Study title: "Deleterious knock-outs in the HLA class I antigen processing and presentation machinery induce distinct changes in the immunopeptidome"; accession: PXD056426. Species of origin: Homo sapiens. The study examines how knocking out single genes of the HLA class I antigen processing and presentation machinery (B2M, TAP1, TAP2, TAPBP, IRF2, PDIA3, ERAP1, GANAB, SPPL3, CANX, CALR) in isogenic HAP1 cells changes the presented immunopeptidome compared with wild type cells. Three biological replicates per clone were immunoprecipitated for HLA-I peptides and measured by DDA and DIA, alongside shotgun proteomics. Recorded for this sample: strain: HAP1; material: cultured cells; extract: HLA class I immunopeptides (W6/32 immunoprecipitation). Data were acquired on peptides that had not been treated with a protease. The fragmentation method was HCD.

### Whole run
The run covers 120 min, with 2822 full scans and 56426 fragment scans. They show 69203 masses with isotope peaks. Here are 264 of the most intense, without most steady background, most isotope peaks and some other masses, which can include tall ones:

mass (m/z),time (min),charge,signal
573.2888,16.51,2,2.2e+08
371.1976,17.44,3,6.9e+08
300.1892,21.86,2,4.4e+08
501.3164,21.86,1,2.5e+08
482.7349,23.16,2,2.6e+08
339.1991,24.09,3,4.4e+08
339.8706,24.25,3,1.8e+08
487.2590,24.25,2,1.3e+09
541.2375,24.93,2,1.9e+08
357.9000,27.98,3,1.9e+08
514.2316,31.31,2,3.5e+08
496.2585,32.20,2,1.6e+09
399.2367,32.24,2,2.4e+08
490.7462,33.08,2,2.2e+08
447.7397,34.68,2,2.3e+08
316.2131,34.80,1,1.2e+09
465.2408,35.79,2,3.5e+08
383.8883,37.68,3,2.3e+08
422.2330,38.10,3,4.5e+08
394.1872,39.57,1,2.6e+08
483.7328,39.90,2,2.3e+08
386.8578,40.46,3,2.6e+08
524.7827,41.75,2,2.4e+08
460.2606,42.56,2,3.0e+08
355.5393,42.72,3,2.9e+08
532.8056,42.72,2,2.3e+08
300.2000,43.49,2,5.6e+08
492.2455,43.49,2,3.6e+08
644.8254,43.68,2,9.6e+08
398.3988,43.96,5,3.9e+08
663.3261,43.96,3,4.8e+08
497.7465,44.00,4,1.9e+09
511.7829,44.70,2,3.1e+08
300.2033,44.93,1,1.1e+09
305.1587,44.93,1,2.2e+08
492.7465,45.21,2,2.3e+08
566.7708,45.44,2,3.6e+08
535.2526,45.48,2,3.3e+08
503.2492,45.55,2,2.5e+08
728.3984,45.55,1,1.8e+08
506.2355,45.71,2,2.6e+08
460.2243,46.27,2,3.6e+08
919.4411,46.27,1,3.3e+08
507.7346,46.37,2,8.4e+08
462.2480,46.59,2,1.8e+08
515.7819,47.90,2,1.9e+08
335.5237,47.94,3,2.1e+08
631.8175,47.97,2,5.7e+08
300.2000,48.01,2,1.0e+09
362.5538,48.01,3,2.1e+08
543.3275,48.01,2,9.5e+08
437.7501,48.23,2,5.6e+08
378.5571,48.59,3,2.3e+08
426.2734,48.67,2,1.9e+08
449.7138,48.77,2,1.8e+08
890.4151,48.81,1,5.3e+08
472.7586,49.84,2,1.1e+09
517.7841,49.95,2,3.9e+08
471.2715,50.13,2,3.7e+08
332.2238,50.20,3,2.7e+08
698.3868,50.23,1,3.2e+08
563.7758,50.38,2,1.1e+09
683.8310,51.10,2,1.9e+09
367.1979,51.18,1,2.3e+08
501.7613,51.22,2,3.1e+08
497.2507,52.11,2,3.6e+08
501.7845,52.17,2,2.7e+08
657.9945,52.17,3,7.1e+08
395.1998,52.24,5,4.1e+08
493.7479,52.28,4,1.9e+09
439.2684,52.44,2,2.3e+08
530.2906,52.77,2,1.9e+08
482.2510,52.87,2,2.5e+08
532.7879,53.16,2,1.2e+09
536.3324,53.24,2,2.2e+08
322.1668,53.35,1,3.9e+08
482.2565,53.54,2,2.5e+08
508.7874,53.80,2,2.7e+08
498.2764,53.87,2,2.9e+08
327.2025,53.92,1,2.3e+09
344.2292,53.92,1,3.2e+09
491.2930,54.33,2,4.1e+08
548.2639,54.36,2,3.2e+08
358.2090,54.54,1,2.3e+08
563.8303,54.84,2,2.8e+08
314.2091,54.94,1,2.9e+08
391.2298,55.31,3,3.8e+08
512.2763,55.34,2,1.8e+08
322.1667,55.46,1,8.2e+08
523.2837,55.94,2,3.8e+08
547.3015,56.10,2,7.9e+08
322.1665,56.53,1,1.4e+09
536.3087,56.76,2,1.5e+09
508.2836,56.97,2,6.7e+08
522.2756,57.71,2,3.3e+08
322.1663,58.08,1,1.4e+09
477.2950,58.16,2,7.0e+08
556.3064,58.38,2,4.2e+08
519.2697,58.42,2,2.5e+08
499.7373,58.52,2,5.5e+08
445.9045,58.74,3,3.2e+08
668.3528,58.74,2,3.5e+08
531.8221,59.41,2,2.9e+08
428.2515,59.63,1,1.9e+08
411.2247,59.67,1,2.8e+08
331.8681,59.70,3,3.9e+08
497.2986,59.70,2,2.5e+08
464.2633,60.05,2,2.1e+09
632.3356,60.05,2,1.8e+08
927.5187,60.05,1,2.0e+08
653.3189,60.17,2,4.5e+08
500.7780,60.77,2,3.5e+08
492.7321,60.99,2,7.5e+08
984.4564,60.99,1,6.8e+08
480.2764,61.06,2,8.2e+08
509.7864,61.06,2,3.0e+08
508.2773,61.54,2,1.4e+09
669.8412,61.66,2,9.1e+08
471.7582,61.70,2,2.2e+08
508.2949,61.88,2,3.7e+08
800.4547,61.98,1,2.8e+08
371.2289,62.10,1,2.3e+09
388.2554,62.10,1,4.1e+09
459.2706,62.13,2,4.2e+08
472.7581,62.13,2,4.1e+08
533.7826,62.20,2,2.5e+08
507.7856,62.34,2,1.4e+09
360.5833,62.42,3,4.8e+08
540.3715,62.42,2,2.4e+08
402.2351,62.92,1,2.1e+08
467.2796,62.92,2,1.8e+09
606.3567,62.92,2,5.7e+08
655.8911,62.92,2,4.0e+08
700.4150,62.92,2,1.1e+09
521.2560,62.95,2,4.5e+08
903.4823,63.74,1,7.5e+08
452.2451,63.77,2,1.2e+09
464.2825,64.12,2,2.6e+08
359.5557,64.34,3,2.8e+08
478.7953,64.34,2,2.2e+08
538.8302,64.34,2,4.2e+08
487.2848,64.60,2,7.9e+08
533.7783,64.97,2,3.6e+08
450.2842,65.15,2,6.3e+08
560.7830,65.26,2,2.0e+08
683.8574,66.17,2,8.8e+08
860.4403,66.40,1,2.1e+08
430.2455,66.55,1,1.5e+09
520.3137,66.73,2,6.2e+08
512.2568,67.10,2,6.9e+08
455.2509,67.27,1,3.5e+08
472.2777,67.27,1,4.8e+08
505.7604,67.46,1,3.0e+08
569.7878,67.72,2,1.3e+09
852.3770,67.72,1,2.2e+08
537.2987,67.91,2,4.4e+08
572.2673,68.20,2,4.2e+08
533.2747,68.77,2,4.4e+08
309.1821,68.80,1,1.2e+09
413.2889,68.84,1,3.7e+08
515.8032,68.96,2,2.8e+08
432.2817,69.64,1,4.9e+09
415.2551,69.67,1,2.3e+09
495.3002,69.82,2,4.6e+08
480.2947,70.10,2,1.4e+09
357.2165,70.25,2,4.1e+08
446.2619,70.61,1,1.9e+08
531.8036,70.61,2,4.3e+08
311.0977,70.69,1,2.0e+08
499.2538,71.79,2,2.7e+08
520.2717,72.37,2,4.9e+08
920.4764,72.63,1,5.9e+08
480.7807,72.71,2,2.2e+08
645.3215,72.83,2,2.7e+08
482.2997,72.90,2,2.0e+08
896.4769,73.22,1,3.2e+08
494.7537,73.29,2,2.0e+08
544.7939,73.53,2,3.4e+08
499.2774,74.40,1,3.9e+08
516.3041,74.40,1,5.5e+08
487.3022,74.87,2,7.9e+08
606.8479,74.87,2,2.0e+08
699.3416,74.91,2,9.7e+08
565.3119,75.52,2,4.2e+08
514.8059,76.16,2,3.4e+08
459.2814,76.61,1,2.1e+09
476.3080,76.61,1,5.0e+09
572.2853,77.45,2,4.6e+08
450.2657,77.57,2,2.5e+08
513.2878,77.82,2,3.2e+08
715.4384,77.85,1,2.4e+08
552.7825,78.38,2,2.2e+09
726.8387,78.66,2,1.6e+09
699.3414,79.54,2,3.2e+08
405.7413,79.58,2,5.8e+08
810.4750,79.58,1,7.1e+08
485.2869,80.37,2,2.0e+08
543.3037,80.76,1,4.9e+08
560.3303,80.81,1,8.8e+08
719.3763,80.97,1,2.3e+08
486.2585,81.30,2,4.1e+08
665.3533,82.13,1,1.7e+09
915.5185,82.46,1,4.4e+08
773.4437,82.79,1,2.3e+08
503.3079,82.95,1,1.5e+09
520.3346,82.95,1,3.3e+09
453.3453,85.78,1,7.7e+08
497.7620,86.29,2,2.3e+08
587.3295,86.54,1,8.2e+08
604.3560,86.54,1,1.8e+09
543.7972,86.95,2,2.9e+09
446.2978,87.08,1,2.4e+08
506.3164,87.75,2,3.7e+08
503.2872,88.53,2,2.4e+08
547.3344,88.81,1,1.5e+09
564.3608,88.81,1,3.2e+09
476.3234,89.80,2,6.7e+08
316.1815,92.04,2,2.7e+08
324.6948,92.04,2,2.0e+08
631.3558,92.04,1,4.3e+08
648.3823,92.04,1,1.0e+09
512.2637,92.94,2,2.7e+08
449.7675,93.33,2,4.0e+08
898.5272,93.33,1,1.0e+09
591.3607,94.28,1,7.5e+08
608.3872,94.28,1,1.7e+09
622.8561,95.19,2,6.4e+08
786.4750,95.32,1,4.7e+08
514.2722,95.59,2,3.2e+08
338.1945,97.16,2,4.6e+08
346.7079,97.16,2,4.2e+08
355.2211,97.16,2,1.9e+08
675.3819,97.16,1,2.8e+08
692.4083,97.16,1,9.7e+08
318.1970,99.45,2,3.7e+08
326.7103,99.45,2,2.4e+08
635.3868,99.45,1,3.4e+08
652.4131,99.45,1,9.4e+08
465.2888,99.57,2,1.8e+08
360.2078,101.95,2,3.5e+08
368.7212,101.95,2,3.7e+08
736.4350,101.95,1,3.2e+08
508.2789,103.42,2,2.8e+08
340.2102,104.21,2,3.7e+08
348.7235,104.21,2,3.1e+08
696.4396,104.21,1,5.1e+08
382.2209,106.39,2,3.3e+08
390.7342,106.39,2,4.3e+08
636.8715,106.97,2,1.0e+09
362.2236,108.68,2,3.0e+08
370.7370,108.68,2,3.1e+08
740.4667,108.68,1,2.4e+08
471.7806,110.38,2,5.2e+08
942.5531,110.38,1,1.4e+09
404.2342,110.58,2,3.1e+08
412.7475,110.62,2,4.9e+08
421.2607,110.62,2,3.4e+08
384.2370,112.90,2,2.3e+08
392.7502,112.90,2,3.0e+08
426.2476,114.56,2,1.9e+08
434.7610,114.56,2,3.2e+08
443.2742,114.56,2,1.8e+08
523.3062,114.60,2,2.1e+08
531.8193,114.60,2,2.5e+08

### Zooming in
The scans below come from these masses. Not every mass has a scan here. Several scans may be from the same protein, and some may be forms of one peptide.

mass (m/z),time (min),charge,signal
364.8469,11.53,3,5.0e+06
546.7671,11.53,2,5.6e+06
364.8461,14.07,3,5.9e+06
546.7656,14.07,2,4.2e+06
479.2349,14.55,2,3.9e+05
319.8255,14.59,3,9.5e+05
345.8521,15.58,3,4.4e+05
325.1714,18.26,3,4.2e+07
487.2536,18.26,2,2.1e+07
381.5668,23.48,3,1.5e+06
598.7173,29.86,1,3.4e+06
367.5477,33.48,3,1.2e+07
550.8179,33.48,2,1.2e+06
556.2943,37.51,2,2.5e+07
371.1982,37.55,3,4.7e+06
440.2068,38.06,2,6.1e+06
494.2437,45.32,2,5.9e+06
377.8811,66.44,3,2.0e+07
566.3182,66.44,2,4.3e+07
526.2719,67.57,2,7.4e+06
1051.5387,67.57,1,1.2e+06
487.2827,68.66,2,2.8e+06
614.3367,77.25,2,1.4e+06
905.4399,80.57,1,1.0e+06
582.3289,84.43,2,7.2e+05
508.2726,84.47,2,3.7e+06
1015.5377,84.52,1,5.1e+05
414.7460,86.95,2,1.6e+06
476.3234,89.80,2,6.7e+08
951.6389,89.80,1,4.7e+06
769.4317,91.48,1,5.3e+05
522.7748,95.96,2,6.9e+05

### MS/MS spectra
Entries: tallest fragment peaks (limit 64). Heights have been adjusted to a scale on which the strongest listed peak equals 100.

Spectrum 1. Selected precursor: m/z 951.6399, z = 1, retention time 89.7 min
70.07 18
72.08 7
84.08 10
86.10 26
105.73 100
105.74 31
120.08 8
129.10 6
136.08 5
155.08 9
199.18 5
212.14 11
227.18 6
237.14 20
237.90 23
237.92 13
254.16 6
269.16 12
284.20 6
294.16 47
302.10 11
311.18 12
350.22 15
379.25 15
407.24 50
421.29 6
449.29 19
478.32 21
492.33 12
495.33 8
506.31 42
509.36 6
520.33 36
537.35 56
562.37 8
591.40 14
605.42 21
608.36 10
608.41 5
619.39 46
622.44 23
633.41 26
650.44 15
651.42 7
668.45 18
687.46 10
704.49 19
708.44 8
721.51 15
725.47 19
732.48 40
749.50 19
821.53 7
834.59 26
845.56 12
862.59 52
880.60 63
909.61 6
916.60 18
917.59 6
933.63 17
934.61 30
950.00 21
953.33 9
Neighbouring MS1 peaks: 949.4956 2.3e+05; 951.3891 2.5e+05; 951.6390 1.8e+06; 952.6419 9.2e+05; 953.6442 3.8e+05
Identified fragments: y6 668.45 | y7 +G 725.47 | b2 +LL 227.18 | b3 +G 284.20 | b5 +PR 537.35 | b6 +L 650.44 | b7 +V 749.50 | b8 +L 862.59 | y6-NH3 651.42 | y7-NH3 708.44 | y8-NH3 821.53 | b5-NH3 520.33 | b6-NH3 633.41 | b7-NH3 732.48 | b8-NH3 845.56 | a2 199.18 | a5 509.36 | a6 622.44 | a7 721.51 | a8 834.59 | precursor-H2O 933.63 | precursor-NH3 934.61 | internal GPR 311.18 | immonium P 70.07 | immonium V 72.08 | immonium L/I 86.10
Ranking: {"LLGPRLVLA": 0.99}
Source protein: Transmembrane emp24 domain-containing protein 10 (TMED10, P49755)

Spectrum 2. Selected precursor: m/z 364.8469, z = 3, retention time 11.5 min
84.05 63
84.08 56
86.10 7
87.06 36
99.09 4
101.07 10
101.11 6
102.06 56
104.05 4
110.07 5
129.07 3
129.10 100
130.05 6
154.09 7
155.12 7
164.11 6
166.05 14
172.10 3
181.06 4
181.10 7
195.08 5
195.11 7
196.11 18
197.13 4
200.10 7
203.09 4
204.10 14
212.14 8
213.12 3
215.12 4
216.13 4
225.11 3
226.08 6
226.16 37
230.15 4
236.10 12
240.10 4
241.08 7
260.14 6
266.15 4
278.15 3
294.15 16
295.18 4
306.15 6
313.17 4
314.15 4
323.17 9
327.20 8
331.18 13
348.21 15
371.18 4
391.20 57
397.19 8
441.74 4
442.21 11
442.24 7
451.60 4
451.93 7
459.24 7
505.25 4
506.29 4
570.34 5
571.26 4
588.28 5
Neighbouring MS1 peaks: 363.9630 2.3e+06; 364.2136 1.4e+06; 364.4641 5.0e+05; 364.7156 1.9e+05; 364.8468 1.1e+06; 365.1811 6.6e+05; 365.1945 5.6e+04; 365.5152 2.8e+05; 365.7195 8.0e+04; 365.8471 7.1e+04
Identified fragments: y1 +M[Oxidation] 166.05 | y2 +K 294.15 | y3 +P 391.20 | y3²⁺ 196.11 | y4 +N 505.25 | b2 +KM 260.14 | b3 +A 331.18 | b4 +Q 459.24 | b5 +E 588.28 | y2-CH4SO 230.15 | y3-CH4SO 327.20 | y3-CH4SO²⁺ 164.11 | b3-H2O 313.17 | b3-NH3 314.15 | b4-NH3 442.21 | b5-NH3 571.26 | a1 101.11 | immonium E-H2O 84.05 | immonium K-NH3 84.08 | immonium N 87.06 | immonium Q 101.07 | immonium E 102.06 | immonium M 104.05
Ranking: {"KMAQENPKM[Oxidation]": 0.99}
Source protein: Transcription factor SOX-1 (SOX1, O00570) (or a close relative)

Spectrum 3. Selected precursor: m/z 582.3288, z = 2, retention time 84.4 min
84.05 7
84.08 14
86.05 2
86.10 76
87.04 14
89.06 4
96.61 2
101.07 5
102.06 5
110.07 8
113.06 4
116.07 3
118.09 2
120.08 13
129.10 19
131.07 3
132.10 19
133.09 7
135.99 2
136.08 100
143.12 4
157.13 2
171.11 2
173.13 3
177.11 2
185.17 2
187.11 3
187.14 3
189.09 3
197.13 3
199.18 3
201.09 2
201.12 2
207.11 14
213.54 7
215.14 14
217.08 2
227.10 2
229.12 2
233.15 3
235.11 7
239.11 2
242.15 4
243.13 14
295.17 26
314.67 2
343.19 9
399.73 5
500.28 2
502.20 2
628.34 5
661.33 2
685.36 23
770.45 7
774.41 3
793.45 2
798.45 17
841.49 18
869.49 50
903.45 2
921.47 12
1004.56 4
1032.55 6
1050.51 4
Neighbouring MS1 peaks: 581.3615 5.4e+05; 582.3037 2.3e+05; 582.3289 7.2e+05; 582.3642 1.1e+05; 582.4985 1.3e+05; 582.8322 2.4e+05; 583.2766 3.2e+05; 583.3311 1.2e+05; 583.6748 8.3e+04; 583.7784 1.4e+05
Identified fragments: y1 +L 132.10 | y2 +Y 295.17 | b4 500.28 | b5 +Q 628.34 | b5²⁺ 314.67 | b6 +G 685.36 | b6²⁺ 343.19 | b7 +L 798.45 | b7²⁺ 399.73 | b8 +A 869.49 | b9 +Y 1032.55 | a7 770.45 | a8 841.49 | a9 1004.56 | internal GL-CO 143.12 | internal GL 171.11 | internal TL-CO 187.14 | internal TL-H2O 197.13 | internal AY-CO 207.11 | internal TL 215.14 | internal AY 235.11 | internal LQ 242.15 | immonium E-H2O 84.05 | immonium L/I 86.10 | immonium Q 101.07 | immonium E 102.06 | immonium Y 136.08
Ranking: {"RETLQGLAYL": 0.99}
Source protein: Mitogen-activated protein kinase kinase kinase kinase 5 (MAP4K5, Q9Y4K4)

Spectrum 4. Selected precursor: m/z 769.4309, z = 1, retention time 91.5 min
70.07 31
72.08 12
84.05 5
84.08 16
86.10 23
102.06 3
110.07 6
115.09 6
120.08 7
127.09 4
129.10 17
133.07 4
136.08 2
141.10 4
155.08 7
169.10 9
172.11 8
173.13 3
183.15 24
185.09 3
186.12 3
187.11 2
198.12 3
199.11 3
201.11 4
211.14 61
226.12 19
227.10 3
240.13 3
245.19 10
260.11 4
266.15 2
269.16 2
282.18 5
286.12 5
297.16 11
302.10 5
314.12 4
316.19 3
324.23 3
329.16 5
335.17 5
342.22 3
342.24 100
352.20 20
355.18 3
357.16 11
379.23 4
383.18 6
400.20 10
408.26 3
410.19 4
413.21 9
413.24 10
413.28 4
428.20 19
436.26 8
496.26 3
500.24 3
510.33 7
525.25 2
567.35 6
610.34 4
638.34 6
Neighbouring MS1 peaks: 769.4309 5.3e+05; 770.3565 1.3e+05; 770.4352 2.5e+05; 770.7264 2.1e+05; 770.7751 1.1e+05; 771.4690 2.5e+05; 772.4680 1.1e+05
Identified fragments: y2 +LI 245.19 | y3 +P 342.24 | y4 +A 413.28 | y5 +P 510.33 | y6 +G 567.35 | b3 +AMG 260.11 | b4 +P 357.16 | b5 +A 428.20 | b6 +P 525.25 | b7 +L 638.34 | y3-H2O 324.23 | b5-H2O 410.19 | a4 329.16 | a5 400.20 | a7 610.34 | internal GPA 226.12 | internal PAP 266.15 | internal APL 282.18 | internal MGP 286.12 | internal PAPL 379.23 | immonium P 70.07 | immonium L/I 86.10
Ranking: {"AMGPAPLI": 0.99}
Source protein: DNA-binding protein SATB1 (SATB1, Q01826)

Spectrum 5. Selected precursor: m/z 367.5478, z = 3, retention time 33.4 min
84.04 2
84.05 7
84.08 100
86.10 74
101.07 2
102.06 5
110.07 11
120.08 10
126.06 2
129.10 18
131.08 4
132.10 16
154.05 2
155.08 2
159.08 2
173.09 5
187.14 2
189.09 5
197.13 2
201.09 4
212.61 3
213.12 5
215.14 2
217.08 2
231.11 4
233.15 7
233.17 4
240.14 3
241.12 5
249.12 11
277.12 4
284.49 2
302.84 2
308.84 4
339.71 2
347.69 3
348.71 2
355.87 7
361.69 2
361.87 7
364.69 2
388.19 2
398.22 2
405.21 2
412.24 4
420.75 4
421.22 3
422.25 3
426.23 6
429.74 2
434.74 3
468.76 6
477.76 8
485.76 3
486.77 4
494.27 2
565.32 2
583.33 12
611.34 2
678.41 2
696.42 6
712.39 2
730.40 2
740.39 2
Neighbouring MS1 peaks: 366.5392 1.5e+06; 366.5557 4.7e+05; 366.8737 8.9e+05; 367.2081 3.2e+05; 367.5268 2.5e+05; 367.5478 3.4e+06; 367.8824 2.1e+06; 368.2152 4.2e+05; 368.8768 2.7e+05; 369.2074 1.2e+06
Identified fragments: y1 +L 132.10 | y2 +T 233.15 | y5 +GRH 583.33 | y6 +I 696.42 | y6²⁺ 348.71 | y7²⁺ +F 422.25 | y8²⁺ +E 486.77 | b3 +KEF 405.21 | b7²⁺ 434.74 | y2-H2O 215.14 | y5-H2O 565.32 | y6-H2O 678.41 | y6-H2O²⁺ 339.71 | y8-H2O²⁺ 477.76 | b2-H2O 240.14 | b2-NH3 241.12 | b3-NH3 388.19 | b7-NH3²⁺ 426.23 | precursor-NH3³⁺ 361.87 | internal EF-CO 249.12 | internal EF 277.12 | immonium E-H2O 84.05 | immonium K-NH3 84.08 | immonium L/I 86.10 | immonium E 102.06 | immonium H 110.07 | immonium F 120.08
Ranking: {"KEFIGRHTL": 0.99}
Source protein: Zinc finger protein 445 (ZNF445, P59923)

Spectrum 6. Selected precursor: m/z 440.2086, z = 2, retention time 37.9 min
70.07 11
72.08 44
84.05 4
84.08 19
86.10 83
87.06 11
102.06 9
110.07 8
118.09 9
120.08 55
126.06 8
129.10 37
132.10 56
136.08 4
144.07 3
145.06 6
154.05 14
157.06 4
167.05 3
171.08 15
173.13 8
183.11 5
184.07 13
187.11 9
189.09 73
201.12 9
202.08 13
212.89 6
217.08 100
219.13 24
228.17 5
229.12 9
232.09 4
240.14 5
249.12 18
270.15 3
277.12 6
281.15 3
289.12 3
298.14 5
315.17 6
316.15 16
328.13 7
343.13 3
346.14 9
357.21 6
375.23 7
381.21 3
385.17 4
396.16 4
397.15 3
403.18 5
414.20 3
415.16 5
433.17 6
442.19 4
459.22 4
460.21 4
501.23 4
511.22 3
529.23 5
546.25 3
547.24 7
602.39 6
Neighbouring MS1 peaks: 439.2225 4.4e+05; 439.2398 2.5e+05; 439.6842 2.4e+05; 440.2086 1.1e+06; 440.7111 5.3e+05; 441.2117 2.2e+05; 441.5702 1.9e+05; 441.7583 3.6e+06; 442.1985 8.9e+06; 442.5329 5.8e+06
Identified fragments: y1 +L 132.10 | y2 +S 219.13 | b2 +SE 217.08 | b3 +V 316.15 | b4 +S 403.18 | b5 +G 460.21 | b6 +S 547.24 | y2-H2O 201.12 | y3-H2O 315.17 | y5-H2O 459.22 | y6-H2O 546.25 | b3-H2O 298.14 | b4-H2O 385.17 | b5-H2O 442.19 | b6-H2O 529.23 | a2 189.09 | internal SG 145.06 | internal SN-H2O 184.07 | internal VS 187.11 | internal SN 202.08 | internal EV 229.12 | internal SGS 232.09 | internal SNS 289.12 | internal SGSN 346.14 | immonium V 72.08 | immonium E-H2O 84.05 | immonium L/I 86.10 | immonium N 87.06 | immonium E 102.06
Ranking: {"SEVSGSNSL": 0.99}
Source protein: Zinc finger protein 445 (ZNF445, P59923)

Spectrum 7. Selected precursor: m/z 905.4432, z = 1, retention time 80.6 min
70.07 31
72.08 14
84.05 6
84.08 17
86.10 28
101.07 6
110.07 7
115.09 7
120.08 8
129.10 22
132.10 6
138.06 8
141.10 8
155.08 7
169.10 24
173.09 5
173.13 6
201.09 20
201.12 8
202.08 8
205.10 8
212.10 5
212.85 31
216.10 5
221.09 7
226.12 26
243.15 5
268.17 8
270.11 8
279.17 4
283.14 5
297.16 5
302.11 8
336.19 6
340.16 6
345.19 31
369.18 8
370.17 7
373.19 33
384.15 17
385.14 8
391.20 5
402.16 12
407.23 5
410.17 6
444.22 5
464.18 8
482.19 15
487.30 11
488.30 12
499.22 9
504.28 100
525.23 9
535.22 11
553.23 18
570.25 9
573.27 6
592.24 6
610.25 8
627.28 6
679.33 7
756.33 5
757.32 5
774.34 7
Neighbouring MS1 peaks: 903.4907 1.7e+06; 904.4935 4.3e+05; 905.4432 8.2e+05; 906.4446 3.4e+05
Identified fragments: y1 +L 132.10 | y2 +F 279.17 | y3 +G 336.19 | y4 +A 407.23 | y5 +P 504.28 | b2 +AE 201.09 | b4 +SN 402.16 | b5 +P 499.22 | b6 +A 570.25 | b7 +G 627.28 | b8 +F 774.34 | b4-H2O 384.15 | b4-NH3 385.14 | b5-NH3 482.19 | b6-NH3 553.23 | b7-NH3 610.25 | b8-H2O 756.33 | b8-NH3 757.32 | a2 173.09 | internal PA-CO 141.10 | internal PA 169.10 | internal SN 202.08 | internal GF 205.10 | internal NP 212.10 | internal PAG 226.12 | internal NPA 283.14 | internal NPAG 340.16 | internal SNPA 370.17 | internal PAGF 373.19 | immonium P 70.07 | immonium E-H2O 84.05 | immonium L/I 86.10 | immonium F 120.08
Ranking: {"AESNPAGFL": 0.99}
Source protein: Tectonic-3 (TCTN3, Q6NUS6)

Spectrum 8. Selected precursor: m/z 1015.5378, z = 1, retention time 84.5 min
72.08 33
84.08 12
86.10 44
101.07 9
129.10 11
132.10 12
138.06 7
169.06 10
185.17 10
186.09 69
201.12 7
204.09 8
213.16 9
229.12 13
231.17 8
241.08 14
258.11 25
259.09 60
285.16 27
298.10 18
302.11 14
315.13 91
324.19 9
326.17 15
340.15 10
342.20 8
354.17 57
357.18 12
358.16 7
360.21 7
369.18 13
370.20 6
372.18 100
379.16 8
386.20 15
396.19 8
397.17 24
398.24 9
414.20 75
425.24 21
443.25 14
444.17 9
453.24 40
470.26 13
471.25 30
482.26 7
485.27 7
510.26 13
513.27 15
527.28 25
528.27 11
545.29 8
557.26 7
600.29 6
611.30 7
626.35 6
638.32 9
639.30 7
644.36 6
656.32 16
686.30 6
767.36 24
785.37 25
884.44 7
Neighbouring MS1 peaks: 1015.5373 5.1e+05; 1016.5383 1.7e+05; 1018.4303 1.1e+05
Identified fragments: y1 +L 132.10 | y2 +V 231.17 | y3 +E 360.21 | y5 +GQ 545.29 | y6 +V 644.36 | b2 +EE 259.09 | b3 +L 372.18 | b4 +V 471.25 | b5 +G 528.27 | b6 +Q 656.32 | b7 +E 785.37 | b8 +V 884.44 | y2-H2O 213.16 | y3-H2O 342.20 | y4-H2O 470.26 | y5-H2O 527.28 | y6-H2O 626.35 | b4-H2O 453.24 | b5-H2O 510.26 | b6-H2O 638.32 | b6-NH3 639.30 | b7-H2O 767.36 | a4 443.25 | internal GQ 186.09 | internal EV-CO 201.12 | internal EV 229.12 | internal QE 258.11 | internal VGQ 285.16 | internal GQE 315.13 | internal QEV 357.18 | internal LVGQ 398.24 | internal VGQE 414.20 | immonium V 72.08 | immonium L/I 86.10 | immonium Q 101.07
Ranking: {"EELVGQEVL": 0.99}
Source protein: Phospholipase A and acyltransferase 3 (PLAAT3, P53816)

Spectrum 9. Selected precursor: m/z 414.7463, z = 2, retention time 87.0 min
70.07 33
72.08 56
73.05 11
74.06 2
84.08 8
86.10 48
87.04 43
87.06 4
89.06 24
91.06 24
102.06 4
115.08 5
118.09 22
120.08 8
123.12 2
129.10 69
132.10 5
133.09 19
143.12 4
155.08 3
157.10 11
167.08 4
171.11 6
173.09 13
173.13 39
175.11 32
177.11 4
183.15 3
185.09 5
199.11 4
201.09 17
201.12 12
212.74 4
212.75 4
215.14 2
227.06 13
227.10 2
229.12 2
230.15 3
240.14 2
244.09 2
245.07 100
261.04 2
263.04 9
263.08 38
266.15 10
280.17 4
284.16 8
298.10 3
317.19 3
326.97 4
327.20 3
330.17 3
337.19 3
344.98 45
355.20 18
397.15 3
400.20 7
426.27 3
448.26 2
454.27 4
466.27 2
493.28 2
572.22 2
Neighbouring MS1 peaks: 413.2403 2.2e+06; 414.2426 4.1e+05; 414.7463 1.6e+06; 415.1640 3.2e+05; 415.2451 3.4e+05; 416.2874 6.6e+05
Identified fragments: y1 +V 118.09 | y2 +G 175.11 | b2 +SL 201.12 | y2-H2O 157.10 | y4-H2O 327.20 | b3-H2O 280.17 | b5-H2O 466.27 | a2 173.13 | internal PSV-H2O 266.15 | internal PSV 284.16 | internal PSVA 355.20 | internal PSVAV 454.27 | immonium P 70.07 | immonium V 72.08 | immonium L/I 86.10
Ranking: {"SLPSVAVGV": 0.80, "anything else": 0.20}
Source protein: Polycystin-1 (PKD1, P98161), if the peptide is right

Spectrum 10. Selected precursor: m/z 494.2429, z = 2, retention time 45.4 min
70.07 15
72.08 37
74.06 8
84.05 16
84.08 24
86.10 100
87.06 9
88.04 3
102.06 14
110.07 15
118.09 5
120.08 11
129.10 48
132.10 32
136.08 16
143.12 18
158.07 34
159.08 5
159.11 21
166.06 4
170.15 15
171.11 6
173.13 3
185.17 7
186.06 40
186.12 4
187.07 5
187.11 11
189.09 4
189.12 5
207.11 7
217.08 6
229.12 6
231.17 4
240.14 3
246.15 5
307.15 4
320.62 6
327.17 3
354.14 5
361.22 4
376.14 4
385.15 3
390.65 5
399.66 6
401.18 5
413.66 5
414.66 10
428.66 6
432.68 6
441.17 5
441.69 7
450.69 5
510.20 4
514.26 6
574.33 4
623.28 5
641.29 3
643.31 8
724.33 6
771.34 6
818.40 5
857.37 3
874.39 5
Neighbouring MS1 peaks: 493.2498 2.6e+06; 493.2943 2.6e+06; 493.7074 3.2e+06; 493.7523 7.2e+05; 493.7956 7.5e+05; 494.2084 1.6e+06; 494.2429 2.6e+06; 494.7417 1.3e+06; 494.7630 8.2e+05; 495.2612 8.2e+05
Identified fragments: y1 +L 132.10 | y2 +N 246.15 | b2 +SE 217.08 | b3 +H 354.14 | b4 +S 441.17 | b6 +SL 641.29 | y2-NH3 229.12 | b5-H2O 510.20 | b6-H2O 623.28 | b7-H2O 724.33 | a2 189.09 | immonium T 74.06 | immonium E-H2O 84.05 | immonium L/I 86.10 | immonium N 87.06 | immonium E 102.06 | immonium H 110.07
Ranking: {"SEHSSLTNL": 0.99}
Source protein: Cytosolic carboxypeptidase-like protein 5 (AGBL5, Q8NDL9)

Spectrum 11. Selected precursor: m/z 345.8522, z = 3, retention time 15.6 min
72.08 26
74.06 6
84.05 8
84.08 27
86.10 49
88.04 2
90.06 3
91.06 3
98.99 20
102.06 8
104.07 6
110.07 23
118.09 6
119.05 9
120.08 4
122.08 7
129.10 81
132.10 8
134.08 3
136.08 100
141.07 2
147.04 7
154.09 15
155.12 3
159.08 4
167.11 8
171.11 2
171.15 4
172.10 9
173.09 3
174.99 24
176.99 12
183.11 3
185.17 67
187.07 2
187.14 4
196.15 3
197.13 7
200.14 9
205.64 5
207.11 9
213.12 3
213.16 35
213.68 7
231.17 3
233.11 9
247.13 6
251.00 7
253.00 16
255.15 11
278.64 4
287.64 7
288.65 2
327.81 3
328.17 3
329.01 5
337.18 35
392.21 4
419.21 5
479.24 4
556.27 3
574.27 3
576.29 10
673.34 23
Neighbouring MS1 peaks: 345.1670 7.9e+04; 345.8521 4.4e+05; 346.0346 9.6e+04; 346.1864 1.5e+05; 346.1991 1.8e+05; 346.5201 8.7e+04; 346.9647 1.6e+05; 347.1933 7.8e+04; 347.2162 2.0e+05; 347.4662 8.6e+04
Identified fragments: y1 +V 118.09 | y2 +H 255.15 | y3 +H 392.21 | y4 +S 479.24 | y5 +P 576.29 | y5²⁺ 288.65 | y6 +P 673.34 | y6²⁺ 337.18 | y6-H2O²⁺ 328.17 | a2 207.11 | internal PPSH 419.21 | internal PPSHH 556.27 | immonium V 72.08 | immonium K-NH3 84.08 | immonium H 110.07 | immonium Y 136.08
Ranking: {"YAKPPSHHV": 0.99}
Source protein: TANK-binding kinase 1-binding protein 1 (TBKBP1, A7MCY6)

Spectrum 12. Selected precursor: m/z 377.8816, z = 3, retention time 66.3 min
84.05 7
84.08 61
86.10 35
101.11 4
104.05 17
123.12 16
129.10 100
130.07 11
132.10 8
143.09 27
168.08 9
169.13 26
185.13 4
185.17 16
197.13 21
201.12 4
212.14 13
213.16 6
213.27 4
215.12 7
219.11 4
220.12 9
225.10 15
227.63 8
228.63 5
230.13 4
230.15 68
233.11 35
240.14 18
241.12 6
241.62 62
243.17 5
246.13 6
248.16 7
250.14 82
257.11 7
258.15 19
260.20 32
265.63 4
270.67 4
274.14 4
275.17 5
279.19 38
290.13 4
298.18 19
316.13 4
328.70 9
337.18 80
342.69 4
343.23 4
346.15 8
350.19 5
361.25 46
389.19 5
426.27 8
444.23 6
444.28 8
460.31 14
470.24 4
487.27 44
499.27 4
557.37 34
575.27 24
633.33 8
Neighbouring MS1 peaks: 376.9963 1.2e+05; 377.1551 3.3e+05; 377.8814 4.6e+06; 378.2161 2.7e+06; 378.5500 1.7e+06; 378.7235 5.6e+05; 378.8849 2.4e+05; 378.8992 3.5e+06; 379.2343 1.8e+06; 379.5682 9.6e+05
Identified fragments: y1 +L 132.10 | y2 +K 260.20 | y3 +T 361.25 | y4 +V 460.31 | y5 +P 557.37 | y5²⁺ 279.19 | b2 +KE 258.15 | b3 +W 444.23 | b4 +M 575.27 | y2-NH3 243.17 | y3-H2O 343.23 | y5-NH3²⁺ 270.67 | b2-H2O 240.14 | b2-NH3 241.12 | a1 101.11 | a2 230.15 | internal PVT 298.18 | internal PVTK 426.27 | immonium E-H2O 84.05 | immonium K-NH3 84.08 | immonium L/I 86.10 | immonium M 104.05
Ranking: {"KEWMPVTKL": 0.99}
Source protein: Small ribosomal subunit protein uS5 (RPS2, P15880)

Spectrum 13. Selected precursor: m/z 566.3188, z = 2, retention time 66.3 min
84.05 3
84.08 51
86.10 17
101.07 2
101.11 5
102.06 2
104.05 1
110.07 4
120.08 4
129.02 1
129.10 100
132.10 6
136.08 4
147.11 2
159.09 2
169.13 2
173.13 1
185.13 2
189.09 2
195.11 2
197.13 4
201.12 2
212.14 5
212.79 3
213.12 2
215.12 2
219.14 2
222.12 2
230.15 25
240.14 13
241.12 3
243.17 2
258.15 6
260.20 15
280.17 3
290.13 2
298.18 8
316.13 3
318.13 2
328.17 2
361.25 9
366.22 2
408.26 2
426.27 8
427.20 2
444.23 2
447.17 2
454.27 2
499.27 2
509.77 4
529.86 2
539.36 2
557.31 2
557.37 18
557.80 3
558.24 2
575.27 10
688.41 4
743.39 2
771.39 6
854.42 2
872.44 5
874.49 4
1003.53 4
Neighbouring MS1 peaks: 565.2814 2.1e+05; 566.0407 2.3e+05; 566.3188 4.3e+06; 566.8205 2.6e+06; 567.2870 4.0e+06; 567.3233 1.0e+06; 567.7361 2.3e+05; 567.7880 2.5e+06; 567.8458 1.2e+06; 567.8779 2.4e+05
Same neutral mass as scan 12, in a different charge state and at about the same time. Shared peaks include scan 12's b2, b3, b4, y1, y2, y3 and y5.
Identified fragments: y1 +L 132.10 | y2 +K 260.20 | y3 +T 361.25 | y5 +PV 557.37 | y6 +M 688.41 | y7 +W 874.49 | y8 +E 1003.53 | b2 +KE 258.15 | b3 +W 444.23 | b4 +M 575.27 | b6 +PV 771.39 | b7 +T 872.44 | y2-NH3 243.17 | y5-H2O 539.36 | b2-H2O 240.14 | b2-NH3 241.12 | b3-NH3 427.20 | b4-NH3 558.24 | b7-H2O 854.42 | a1 101.11 | a2 230.15 | a6 743.39 | precursor-H2O²⁺ 557.31 | precursor-NH3²⁺ 557.80 | internal PV-CO 169.13 | internal VT-CO 173.13 | internal PV 197.13 | internal VT 201.12 | internal PVT-H2O 280.17 | internal WM-CO 290.13 | internal PVT 298.18 | internal EW 316.13 | internal WM 318.13 | internal MPV 328.17 | internal PVTK 426.27 | internal EWM 447.17 | immonium E-H2O 84.05 | immonium K-NH3 84.08 | immonium L/I 86.10 | immonium E 102.06 | immonium M 104.05 | immonium W 159.09
Ranking: {"KEWMPVTKL": 0.99}
Source protein: Small ribosomal subunit protein uS5 (RPS2, P15880)

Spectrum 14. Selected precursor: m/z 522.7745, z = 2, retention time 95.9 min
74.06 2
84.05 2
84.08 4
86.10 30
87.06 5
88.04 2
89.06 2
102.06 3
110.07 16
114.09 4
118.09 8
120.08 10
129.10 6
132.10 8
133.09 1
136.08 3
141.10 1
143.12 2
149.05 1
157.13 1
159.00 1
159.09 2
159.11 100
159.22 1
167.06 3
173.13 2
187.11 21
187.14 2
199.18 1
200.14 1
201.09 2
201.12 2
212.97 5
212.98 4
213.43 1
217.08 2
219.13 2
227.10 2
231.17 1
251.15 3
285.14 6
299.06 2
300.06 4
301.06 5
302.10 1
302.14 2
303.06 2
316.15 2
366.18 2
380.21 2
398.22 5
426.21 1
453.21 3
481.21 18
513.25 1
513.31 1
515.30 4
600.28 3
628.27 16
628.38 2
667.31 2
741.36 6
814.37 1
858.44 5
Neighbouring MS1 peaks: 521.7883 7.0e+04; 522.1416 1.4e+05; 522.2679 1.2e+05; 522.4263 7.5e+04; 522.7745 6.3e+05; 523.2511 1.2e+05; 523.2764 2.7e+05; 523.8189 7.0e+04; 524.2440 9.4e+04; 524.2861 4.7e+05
Identified fragments: y1 +V 118.09 | y2 +L 231.17 | y4 +HF 515.30 | y5 +I 628.38 | y7 +DD 858.44 | b2 +SV 187.11 | b3 +D 302.14 | b6 +DIH 667.31 | b7 +F 814.37 | a2 159.11 | internal IH 251.15 | internal HF 285.14 | internal DIH 366.18 | internal IHF 398.22 | internal DDIH 481.21 | internal DIHF 513.25 | immonium L/I 86.10 | immonium D 88.04 | immonium H 110.07 | immonium F 120.08
Ranking: {"SVDDIHFLV": 0.99}
Source protein: General transcription factor 3C polypeptide 1 (GTF3C1, Q12789)

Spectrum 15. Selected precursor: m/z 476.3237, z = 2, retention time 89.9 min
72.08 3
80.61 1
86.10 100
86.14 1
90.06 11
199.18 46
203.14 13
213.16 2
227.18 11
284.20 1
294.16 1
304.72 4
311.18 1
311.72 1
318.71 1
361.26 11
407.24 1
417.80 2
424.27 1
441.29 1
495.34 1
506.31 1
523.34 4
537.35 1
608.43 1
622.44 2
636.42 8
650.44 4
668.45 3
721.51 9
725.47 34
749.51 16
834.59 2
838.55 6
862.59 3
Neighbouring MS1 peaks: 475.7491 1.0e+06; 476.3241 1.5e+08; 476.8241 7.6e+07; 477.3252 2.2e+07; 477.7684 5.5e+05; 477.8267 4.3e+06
Same neutral mass as scan 1, at another charge and at about the same time. Recurring here: that scan's b2, b3, b5, b6, b7, b8, y6 and y7.
Identified fragments: y1 +A 90.06 | y2 +L 203.14 | y6 668.45 | y7 +G 725.47 | y8 +L 838.55 | b2 +LL 227.18 | b3 +G 284.20 | b5 +PR 537.35 | b6 +L 650.44 | b7 +V 749.51 | b8 +L 862.59 | a2 199.18 | a6 622.44 | a7 721.51 | a8 834.59 | internal LV 213.16 | internal GPR 311.18 | internal LGPR 424.27 | immonium V 72.08 | immonium L/I 86.10
Ranking: {"LLGPRLVLA": 0.99}
Source protein: Transmembrane emp24 domain-containing protein 10 (TMED10, P49755)

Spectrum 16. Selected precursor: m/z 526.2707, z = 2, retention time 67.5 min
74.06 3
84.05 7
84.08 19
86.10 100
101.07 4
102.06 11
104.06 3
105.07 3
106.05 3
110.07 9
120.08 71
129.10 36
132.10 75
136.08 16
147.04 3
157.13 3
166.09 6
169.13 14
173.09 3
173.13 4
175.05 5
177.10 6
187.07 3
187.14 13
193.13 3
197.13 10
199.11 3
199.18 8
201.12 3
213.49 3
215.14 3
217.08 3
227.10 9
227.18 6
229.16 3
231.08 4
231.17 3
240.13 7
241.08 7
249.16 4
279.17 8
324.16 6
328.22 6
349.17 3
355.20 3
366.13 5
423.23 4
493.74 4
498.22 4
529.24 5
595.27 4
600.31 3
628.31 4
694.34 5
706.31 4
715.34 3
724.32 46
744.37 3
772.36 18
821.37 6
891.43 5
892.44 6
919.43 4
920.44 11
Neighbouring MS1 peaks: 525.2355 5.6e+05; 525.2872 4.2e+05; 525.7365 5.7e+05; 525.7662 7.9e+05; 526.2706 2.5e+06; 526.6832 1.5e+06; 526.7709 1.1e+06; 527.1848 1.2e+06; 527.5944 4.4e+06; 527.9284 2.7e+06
Identified fragments: y1 +L 132.10 | y2 +V 231.17 | y3 +P 328.22 | b2 +[Gln->pyro-Glu]-QE 241.08 | b4 +EK 498.22 | b5 +P 595.27 | b6 +E 724.32 | b7 +P 821.37 | b8 +V 920.44 | b6-H2O 706.31 | a1 84.05 | a8 892.44 | internal PV-CO 169.13 | internal PV 197.13 | internal PE-CO 199.11 | internal PE 227.10 | internal PEP 324.16 | internal EKP 355.20 | internal PEPV 423.23 | immonium K-NH3 84.08 | immonium L/I 86.10 | immonium Q 101.07 | immonium E 102.06
Ranking: {"[Gln->pyro-Glu]-QEEKPEPVL": 0.99}
Source protein: Ras GTPase-activating protein-binding protein 1 (G3BP1, Q13283)

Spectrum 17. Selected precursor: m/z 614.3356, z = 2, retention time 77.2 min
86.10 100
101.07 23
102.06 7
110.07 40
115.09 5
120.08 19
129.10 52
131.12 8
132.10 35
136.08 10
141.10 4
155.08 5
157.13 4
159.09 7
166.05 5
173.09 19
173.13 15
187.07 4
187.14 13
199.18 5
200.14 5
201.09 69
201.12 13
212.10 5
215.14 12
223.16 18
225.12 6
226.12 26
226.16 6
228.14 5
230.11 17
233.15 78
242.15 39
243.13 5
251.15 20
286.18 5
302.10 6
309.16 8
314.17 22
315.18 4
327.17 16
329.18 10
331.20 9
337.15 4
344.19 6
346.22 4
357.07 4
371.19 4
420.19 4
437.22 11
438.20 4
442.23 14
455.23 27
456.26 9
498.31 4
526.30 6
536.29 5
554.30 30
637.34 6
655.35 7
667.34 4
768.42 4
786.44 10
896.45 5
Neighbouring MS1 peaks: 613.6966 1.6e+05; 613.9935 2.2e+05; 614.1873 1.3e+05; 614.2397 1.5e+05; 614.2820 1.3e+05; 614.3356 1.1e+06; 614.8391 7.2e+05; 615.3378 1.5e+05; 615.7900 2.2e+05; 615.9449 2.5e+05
Identified fragments: y1 +L 132.10 | y2 +T 233.15 | y7 786.44 | b2 +AE 201.09 | b3 +I 314.17 | b4 +Q 442.23 | b6 +PQ 667.34 | b8 +TQ 896.45 | y2-H2O 215.14 | y7-H2O 768.42 | a2 173.09 | a3 286.18 | internal PQT-H2O 309.16 | internal PQT 327.17 | internal TQV 329.18 | internal EIQ 371.19 | internal QPQT 455.23 | internal PQTQV 554.30 | internal PQTQVT 655.35 | immonium L/I 86.10 | immonium Q 101.07 | immonium E 102.06
Ranking: {"AEIQPQTQVTL": 0.99}
Source protein: Inactive tyrosine-protein kinase 7 (PTK7, Q13308)

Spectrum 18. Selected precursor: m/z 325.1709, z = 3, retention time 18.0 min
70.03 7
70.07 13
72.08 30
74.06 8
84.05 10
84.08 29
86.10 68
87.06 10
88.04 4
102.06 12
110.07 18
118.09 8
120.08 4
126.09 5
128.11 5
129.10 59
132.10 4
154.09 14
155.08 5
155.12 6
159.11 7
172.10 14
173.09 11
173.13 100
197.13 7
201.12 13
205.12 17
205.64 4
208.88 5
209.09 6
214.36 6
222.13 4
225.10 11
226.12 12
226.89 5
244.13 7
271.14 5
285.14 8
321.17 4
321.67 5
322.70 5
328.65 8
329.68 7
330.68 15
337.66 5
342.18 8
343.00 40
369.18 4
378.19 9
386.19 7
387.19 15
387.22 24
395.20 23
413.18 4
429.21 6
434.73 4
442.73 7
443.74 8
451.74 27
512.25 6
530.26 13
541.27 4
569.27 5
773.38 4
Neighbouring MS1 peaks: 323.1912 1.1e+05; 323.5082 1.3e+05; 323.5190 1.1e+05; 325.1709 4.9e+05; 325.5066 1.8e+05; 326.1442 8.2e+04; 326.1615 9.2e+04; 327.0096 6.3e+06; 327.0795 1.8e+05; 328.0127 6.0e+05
Identified fragments: y1 +V 118.09 | y2 +S 205.12 | y3 +H 342.18 | y4 +S 429.21 | y5 +T 530.26 | y6²⁺ +K 329.68 | y7 +D 773.38 | y7²⁺ 387.19 | y8²⁺ +L 443.74 | b2 +SL 201.12 | y5-H2O 512.25 | y6-NH3²⁺ 321.17 | y7-H2O²⁺ 378.19 | y8-H2O²⁺ 434.73 | a2 173.13 | internal SH 225.10 | internal DK 244.13 | internal TSHS 413.18 | immonium V 72.08 | immonium T 74.06 | immonium K-NH3 84.08 | immonium L/I 86.10 | immonium D 88.04 | immonium H 110.07
Ranking: {"SLDKTSHSV": 0.99}
Source protein: General transcription factor 3C polypeptide 1 (GTF3C1, Q12789)

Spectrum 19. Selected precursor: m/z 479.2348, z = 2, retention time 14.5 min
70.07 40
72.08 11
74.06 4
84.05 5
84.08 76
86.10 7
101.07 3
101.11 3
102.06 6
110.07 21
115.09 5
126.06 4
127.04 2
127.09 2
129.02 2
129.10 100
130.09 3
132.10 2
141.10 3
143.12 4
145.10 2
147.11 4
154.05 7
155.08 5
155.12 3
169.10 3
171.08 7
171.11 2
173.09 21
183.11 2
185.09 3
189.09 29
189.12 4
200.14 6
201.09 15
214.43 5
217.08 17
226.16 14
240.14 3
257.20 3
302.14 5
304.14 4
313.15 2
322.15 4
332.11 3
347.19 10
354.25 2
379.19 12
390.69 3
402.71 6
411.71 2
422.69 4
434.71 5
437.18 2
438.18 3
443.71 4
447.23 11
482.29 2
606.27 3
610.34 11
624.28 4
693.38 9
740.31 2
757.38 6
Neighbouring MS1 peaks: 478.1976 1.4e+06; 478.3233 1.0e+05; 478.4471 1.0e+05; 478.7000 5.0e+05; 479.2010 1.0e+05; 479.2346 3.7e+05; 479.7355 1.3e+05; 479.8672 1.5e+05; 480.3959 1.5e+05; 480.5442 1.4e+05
Identified fragments: y1 +L 132.10 | y2 +G 189.12 | y4 +RH 482.29 | y6 +GA 610.34 | y7 +M[Oxidation] 757.38 | y7²⁺ 379.19 | y8²⁺ +E 443.71 | b2 +AE 201.09 | y2-H2O 171.11 | y7-CH4SO 693.38 | y7-CH4SO²⁺ 347.19 | y8-CH4SO²⁺ 411.71 | y8-H2O²⁺ 434.71 | a2 173.09 | precursor-CH4SO²⁺ 447.23 | immonium E-H2O 84.05 | immonium L/I 86.10 | immonium E 102.06 | immonium H 110.07
Ranking: {"AEM[Oxidation]GARHGL": 0.98}
Source protein: Valine--tRNA ligase, mitochondrial (VARS2, Q5ST30)

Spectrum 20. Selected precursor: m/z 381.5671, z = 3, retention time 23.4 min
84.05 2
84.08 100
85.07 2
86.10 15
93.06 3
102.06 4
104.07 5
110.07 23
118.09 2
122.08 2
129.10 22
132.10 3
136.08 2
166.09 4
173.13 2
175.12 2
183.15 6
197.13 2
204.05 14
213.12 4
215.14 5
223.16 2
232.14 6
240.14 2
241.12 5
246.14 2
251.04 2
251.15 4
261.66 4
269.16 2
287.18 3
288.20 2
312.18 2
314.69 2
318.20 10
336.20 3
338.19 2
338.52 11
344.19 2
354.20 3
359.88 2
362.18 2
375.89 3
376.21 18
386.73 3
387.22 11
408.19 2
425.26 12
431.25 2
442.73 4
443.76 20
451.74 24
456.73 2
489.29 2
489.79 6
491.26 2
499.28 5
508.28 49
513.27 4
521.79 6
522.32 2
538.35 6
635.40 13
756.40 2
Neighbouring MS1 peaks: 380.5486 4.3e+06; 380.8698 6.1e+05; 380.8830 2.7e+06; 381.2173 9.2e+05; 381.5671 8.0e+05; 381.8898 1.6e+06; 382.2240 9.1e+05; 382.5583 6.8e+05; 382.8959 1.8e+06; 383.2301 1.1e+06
Identified fragments: y1 +L 132.10 | y2 +R 288.20 | y3 +H 425.26 | y4 +L 538.35 | y5 +P 635.40 | y5²⁺ 318.20 | y6²⁺ +H 386.73 | b2-H2O 240.14 | b2-NH3 241.12 | b3-NH3 354.20 | b4-NH3 491.26 | b4-NH3²⁺ 246.14 | precursor-NH3³⁺ 375.89 | immonium E-H2O 84.05 | immonium K-NH3 84.08 | immonium L/I 86.10 | immonium E 102.06 | immonium H 110.07
Ranking: {"KELHPLHRL": 0.99}
Source protein: Pseudouridylate synthase RPUSD2 (RPUSD2, Q8IZ73)

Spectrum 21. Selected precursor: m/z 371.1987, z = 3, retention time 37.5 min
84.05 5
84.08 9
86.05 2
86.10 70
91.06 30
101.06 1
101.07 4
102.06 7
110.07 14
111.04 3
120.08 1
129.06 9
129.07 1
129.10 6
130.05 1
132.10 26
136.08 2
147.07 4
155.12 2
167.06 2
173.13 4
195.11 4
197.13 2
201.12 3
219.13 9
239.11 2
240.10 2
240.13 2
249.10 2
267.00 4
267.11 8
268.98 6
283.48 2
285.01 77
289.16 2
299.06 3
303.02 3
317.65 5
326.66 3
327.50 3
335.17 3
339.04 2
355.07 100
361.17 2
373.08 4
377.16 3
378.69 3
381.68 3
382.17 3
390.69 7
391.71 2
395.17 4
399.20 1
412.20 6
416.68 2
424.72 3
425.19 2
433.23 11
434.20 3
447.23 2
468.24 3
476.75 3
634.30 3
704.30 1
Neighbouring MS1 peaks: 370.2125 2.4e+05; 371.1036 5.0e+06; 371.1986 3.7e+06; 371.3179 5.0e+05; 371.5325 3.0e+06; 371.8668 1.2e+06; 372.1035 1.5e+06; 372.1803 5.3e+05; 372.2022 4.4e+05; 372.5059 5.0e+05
Identified fragments: y1 +L 132.10 | y2 +S 219.13 | b2 +HE 267.11 | b3 +Q 395.17 | b5²⁺ +KE 326.66 | b6²⁺ +Q 390.69 | b7²⁺ +I 447.23 | y2-H2O 201.12 | b2-H2O 249.10 | b3-H2O 377.16 | b5-H2O 634.30 | b5-H2O²⁺ 317.65 | b6-H2O²⁺ 381.68 | b6-NH3²⁺ 382.17 | a2 239.11 | immonium E-H2O 84.05 | immonium K-NH3 84.08 | immonium L/I 86.10 | immonium Q 101.07 | immonium E 102.06 | immonium H 110.07
Ranking: {"HEQKEQISL": 0.99}
Source protein: Serine/threonine-protein phosphatase 2A regulatory subunit B'' subunit beta (PPP2R3B, Q9Y5P8)

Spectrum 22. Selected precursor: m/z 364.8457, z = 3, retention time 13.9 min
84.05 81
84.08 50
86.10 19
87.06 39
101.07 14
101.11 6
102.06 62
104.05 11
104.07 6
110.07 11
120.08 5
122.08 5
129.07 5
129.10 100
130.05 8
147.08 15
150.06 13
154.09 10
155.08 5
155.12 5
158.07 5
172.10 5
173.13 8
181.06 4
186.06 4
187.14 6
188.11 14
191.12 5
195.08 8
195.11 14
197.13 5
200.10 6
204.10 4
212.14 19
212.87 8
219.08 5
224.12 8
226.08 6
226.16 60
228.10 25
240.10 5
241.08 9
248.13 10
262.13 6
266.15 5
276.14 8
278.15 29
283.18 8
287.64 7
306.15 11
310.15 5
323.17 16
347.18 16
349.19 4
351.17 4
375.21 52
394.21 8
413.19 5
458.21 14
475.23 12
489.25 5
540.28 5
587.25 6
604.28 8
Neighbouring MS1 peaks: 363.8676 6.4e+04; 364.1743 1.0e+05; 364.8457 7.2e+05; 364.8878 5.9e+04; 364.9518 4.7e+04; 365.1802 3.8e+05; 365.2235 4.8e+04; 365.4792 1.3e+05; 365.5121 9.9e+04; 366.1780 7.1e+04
Identified fragments: y1 +M 150.06 | y2 +K 278.15 | y3 +P 375.21 | y3²⁺ 188.11 | y4 +N 489.25 | b2 +KM[Oxidation] 276.14 | b3 +A 347.18 | b4 +Q 475.23 | b5 +E 604.28 | b2-CH4SO 212.14 | b3-CH4SO 283.18 | b4-NH3 458.21 | b5-CH4SO 540.28 | b5-NH3 587.25 | a1 101.11 | immonium E-H2O 84.05 | immonium K-NH3 84.08 | immonium N 87.06 | immonium Q 101.07 | immonium E 102.06 | immonium M 104.05
Ranking: {"KM[Oxidation]AQENPKM": 0.99}
Source protein: Transcription factor SOX-1 (SOX1, O00570) (or a close relative)

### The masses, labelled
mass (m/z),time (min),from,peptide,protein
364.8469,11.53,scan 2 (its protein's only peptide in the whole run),KMAQENPKM[Oxidation],SOX1 (or a close relative) (rests on one peptide)
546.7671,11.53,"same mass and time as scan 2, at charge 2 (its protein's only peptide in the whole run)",KMAQENPKM[Oxidation],SOX1 (or a close relative) (rests on one peptide)
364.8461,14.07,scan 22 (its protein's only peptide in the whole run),KM[Oxidation]AQENPKM,SOX1 (or a close relative) (rests on one peptide)
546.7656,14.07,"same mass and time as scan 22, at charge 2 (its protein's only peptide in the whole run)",KM[Oxidation]AQENPKM,SOX1 (or a close relative) (rests on one peptide)
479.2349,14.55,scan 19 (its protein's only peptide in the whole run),AEM[Oxidation]GARHGL,VARS2 (rests on one peptide)
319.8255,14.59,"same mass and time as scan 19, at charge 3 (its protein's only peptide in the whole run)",AEM[Oxidation]GARHGL,VARS2 (rests on one peptide)
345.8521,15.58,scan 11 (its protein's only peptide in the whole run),YAKPPSHHV,TBKBP1 (rests on one peptide)
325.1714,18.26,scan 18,SLDKTSHSV,GTF3C1
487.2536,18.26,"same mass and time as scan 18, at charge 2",SLDKTSHSV,GTF3C1
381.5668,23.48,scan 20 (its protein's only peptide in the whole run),KELHPLHRL,RPUSD2 (rests on one peptide)
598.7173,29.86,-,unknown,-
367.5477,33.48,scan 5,KEFIGRHTL,ZNF445
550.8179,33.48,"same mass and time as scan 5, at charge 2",KEFIGRHTL,ZNF445
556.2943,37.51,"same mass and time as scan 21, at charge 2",HEQKEQISL,PPP2R3B
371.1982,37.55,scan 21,HEQKEQISL,PPP2R3B
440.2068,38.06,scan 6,SEVSGSNSL,ZNF445
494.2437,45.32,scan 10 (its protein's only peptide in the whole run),SEHSSLTNL,AGBL5 (rests on one peptide)
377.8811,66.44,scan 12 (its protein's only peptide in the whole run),KEWMPVTKL,RPS2 (rests on one peptide)
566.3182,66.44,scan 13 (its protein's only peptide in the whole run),KEWMPVTKL,RPS2 (rests on one peptide)
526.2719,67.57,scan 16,[Gln->pyro-Glu]-QEEKPEPVL,G3BP1
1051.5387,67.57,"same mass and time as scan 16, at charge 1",[Gln->pyro-Glu]-QEEKPEPVL,G3BP1
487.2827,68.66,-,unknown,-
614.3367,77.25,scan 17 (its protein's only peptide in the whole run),AEIQPQTQVTL,PTK7 (rests on one peptide)
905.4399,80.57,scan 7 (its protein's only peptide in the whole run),AESNPAGFL,TCTN3 (rests on one peptide)
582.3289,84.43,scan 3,RETLQGLAYL,MAP4K5
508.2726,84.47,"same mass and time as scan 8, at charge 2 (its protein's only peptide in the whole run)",EELVGQEVL,PLAAT3 (rests on one peptide)
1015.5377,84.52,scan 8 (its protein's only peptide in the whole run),EELVGQEVL,PLAAT3 (rests on one peptide)
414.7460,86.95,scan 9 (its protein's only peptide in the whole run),SLPSVAVGV (uncertain),"PKD1, if the peptide is right (rests on one peptide)"
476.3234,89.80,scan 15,LLGPRLVLA,TMED10
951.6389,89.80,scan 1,LLGPRLVLA,TMED10
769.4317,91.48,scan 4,AMGPAPLI,SATB1
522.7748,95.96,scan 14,SVDDIHFLV,GTF3C1

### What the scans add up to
- Scans 5 and 6: 2 peptides of Zinc finger protein 445 (ZNF445, P59923). These scans cover residues 388-396 and 903-911 of its 1031 residues.
- Scans 14 and 18: 2 peptides of General transcription factor 3C polypeptide 1 (GTF3C1, Q12789). These scans cover residues 1308-1316 and 1420-1428 of its 2109 residues.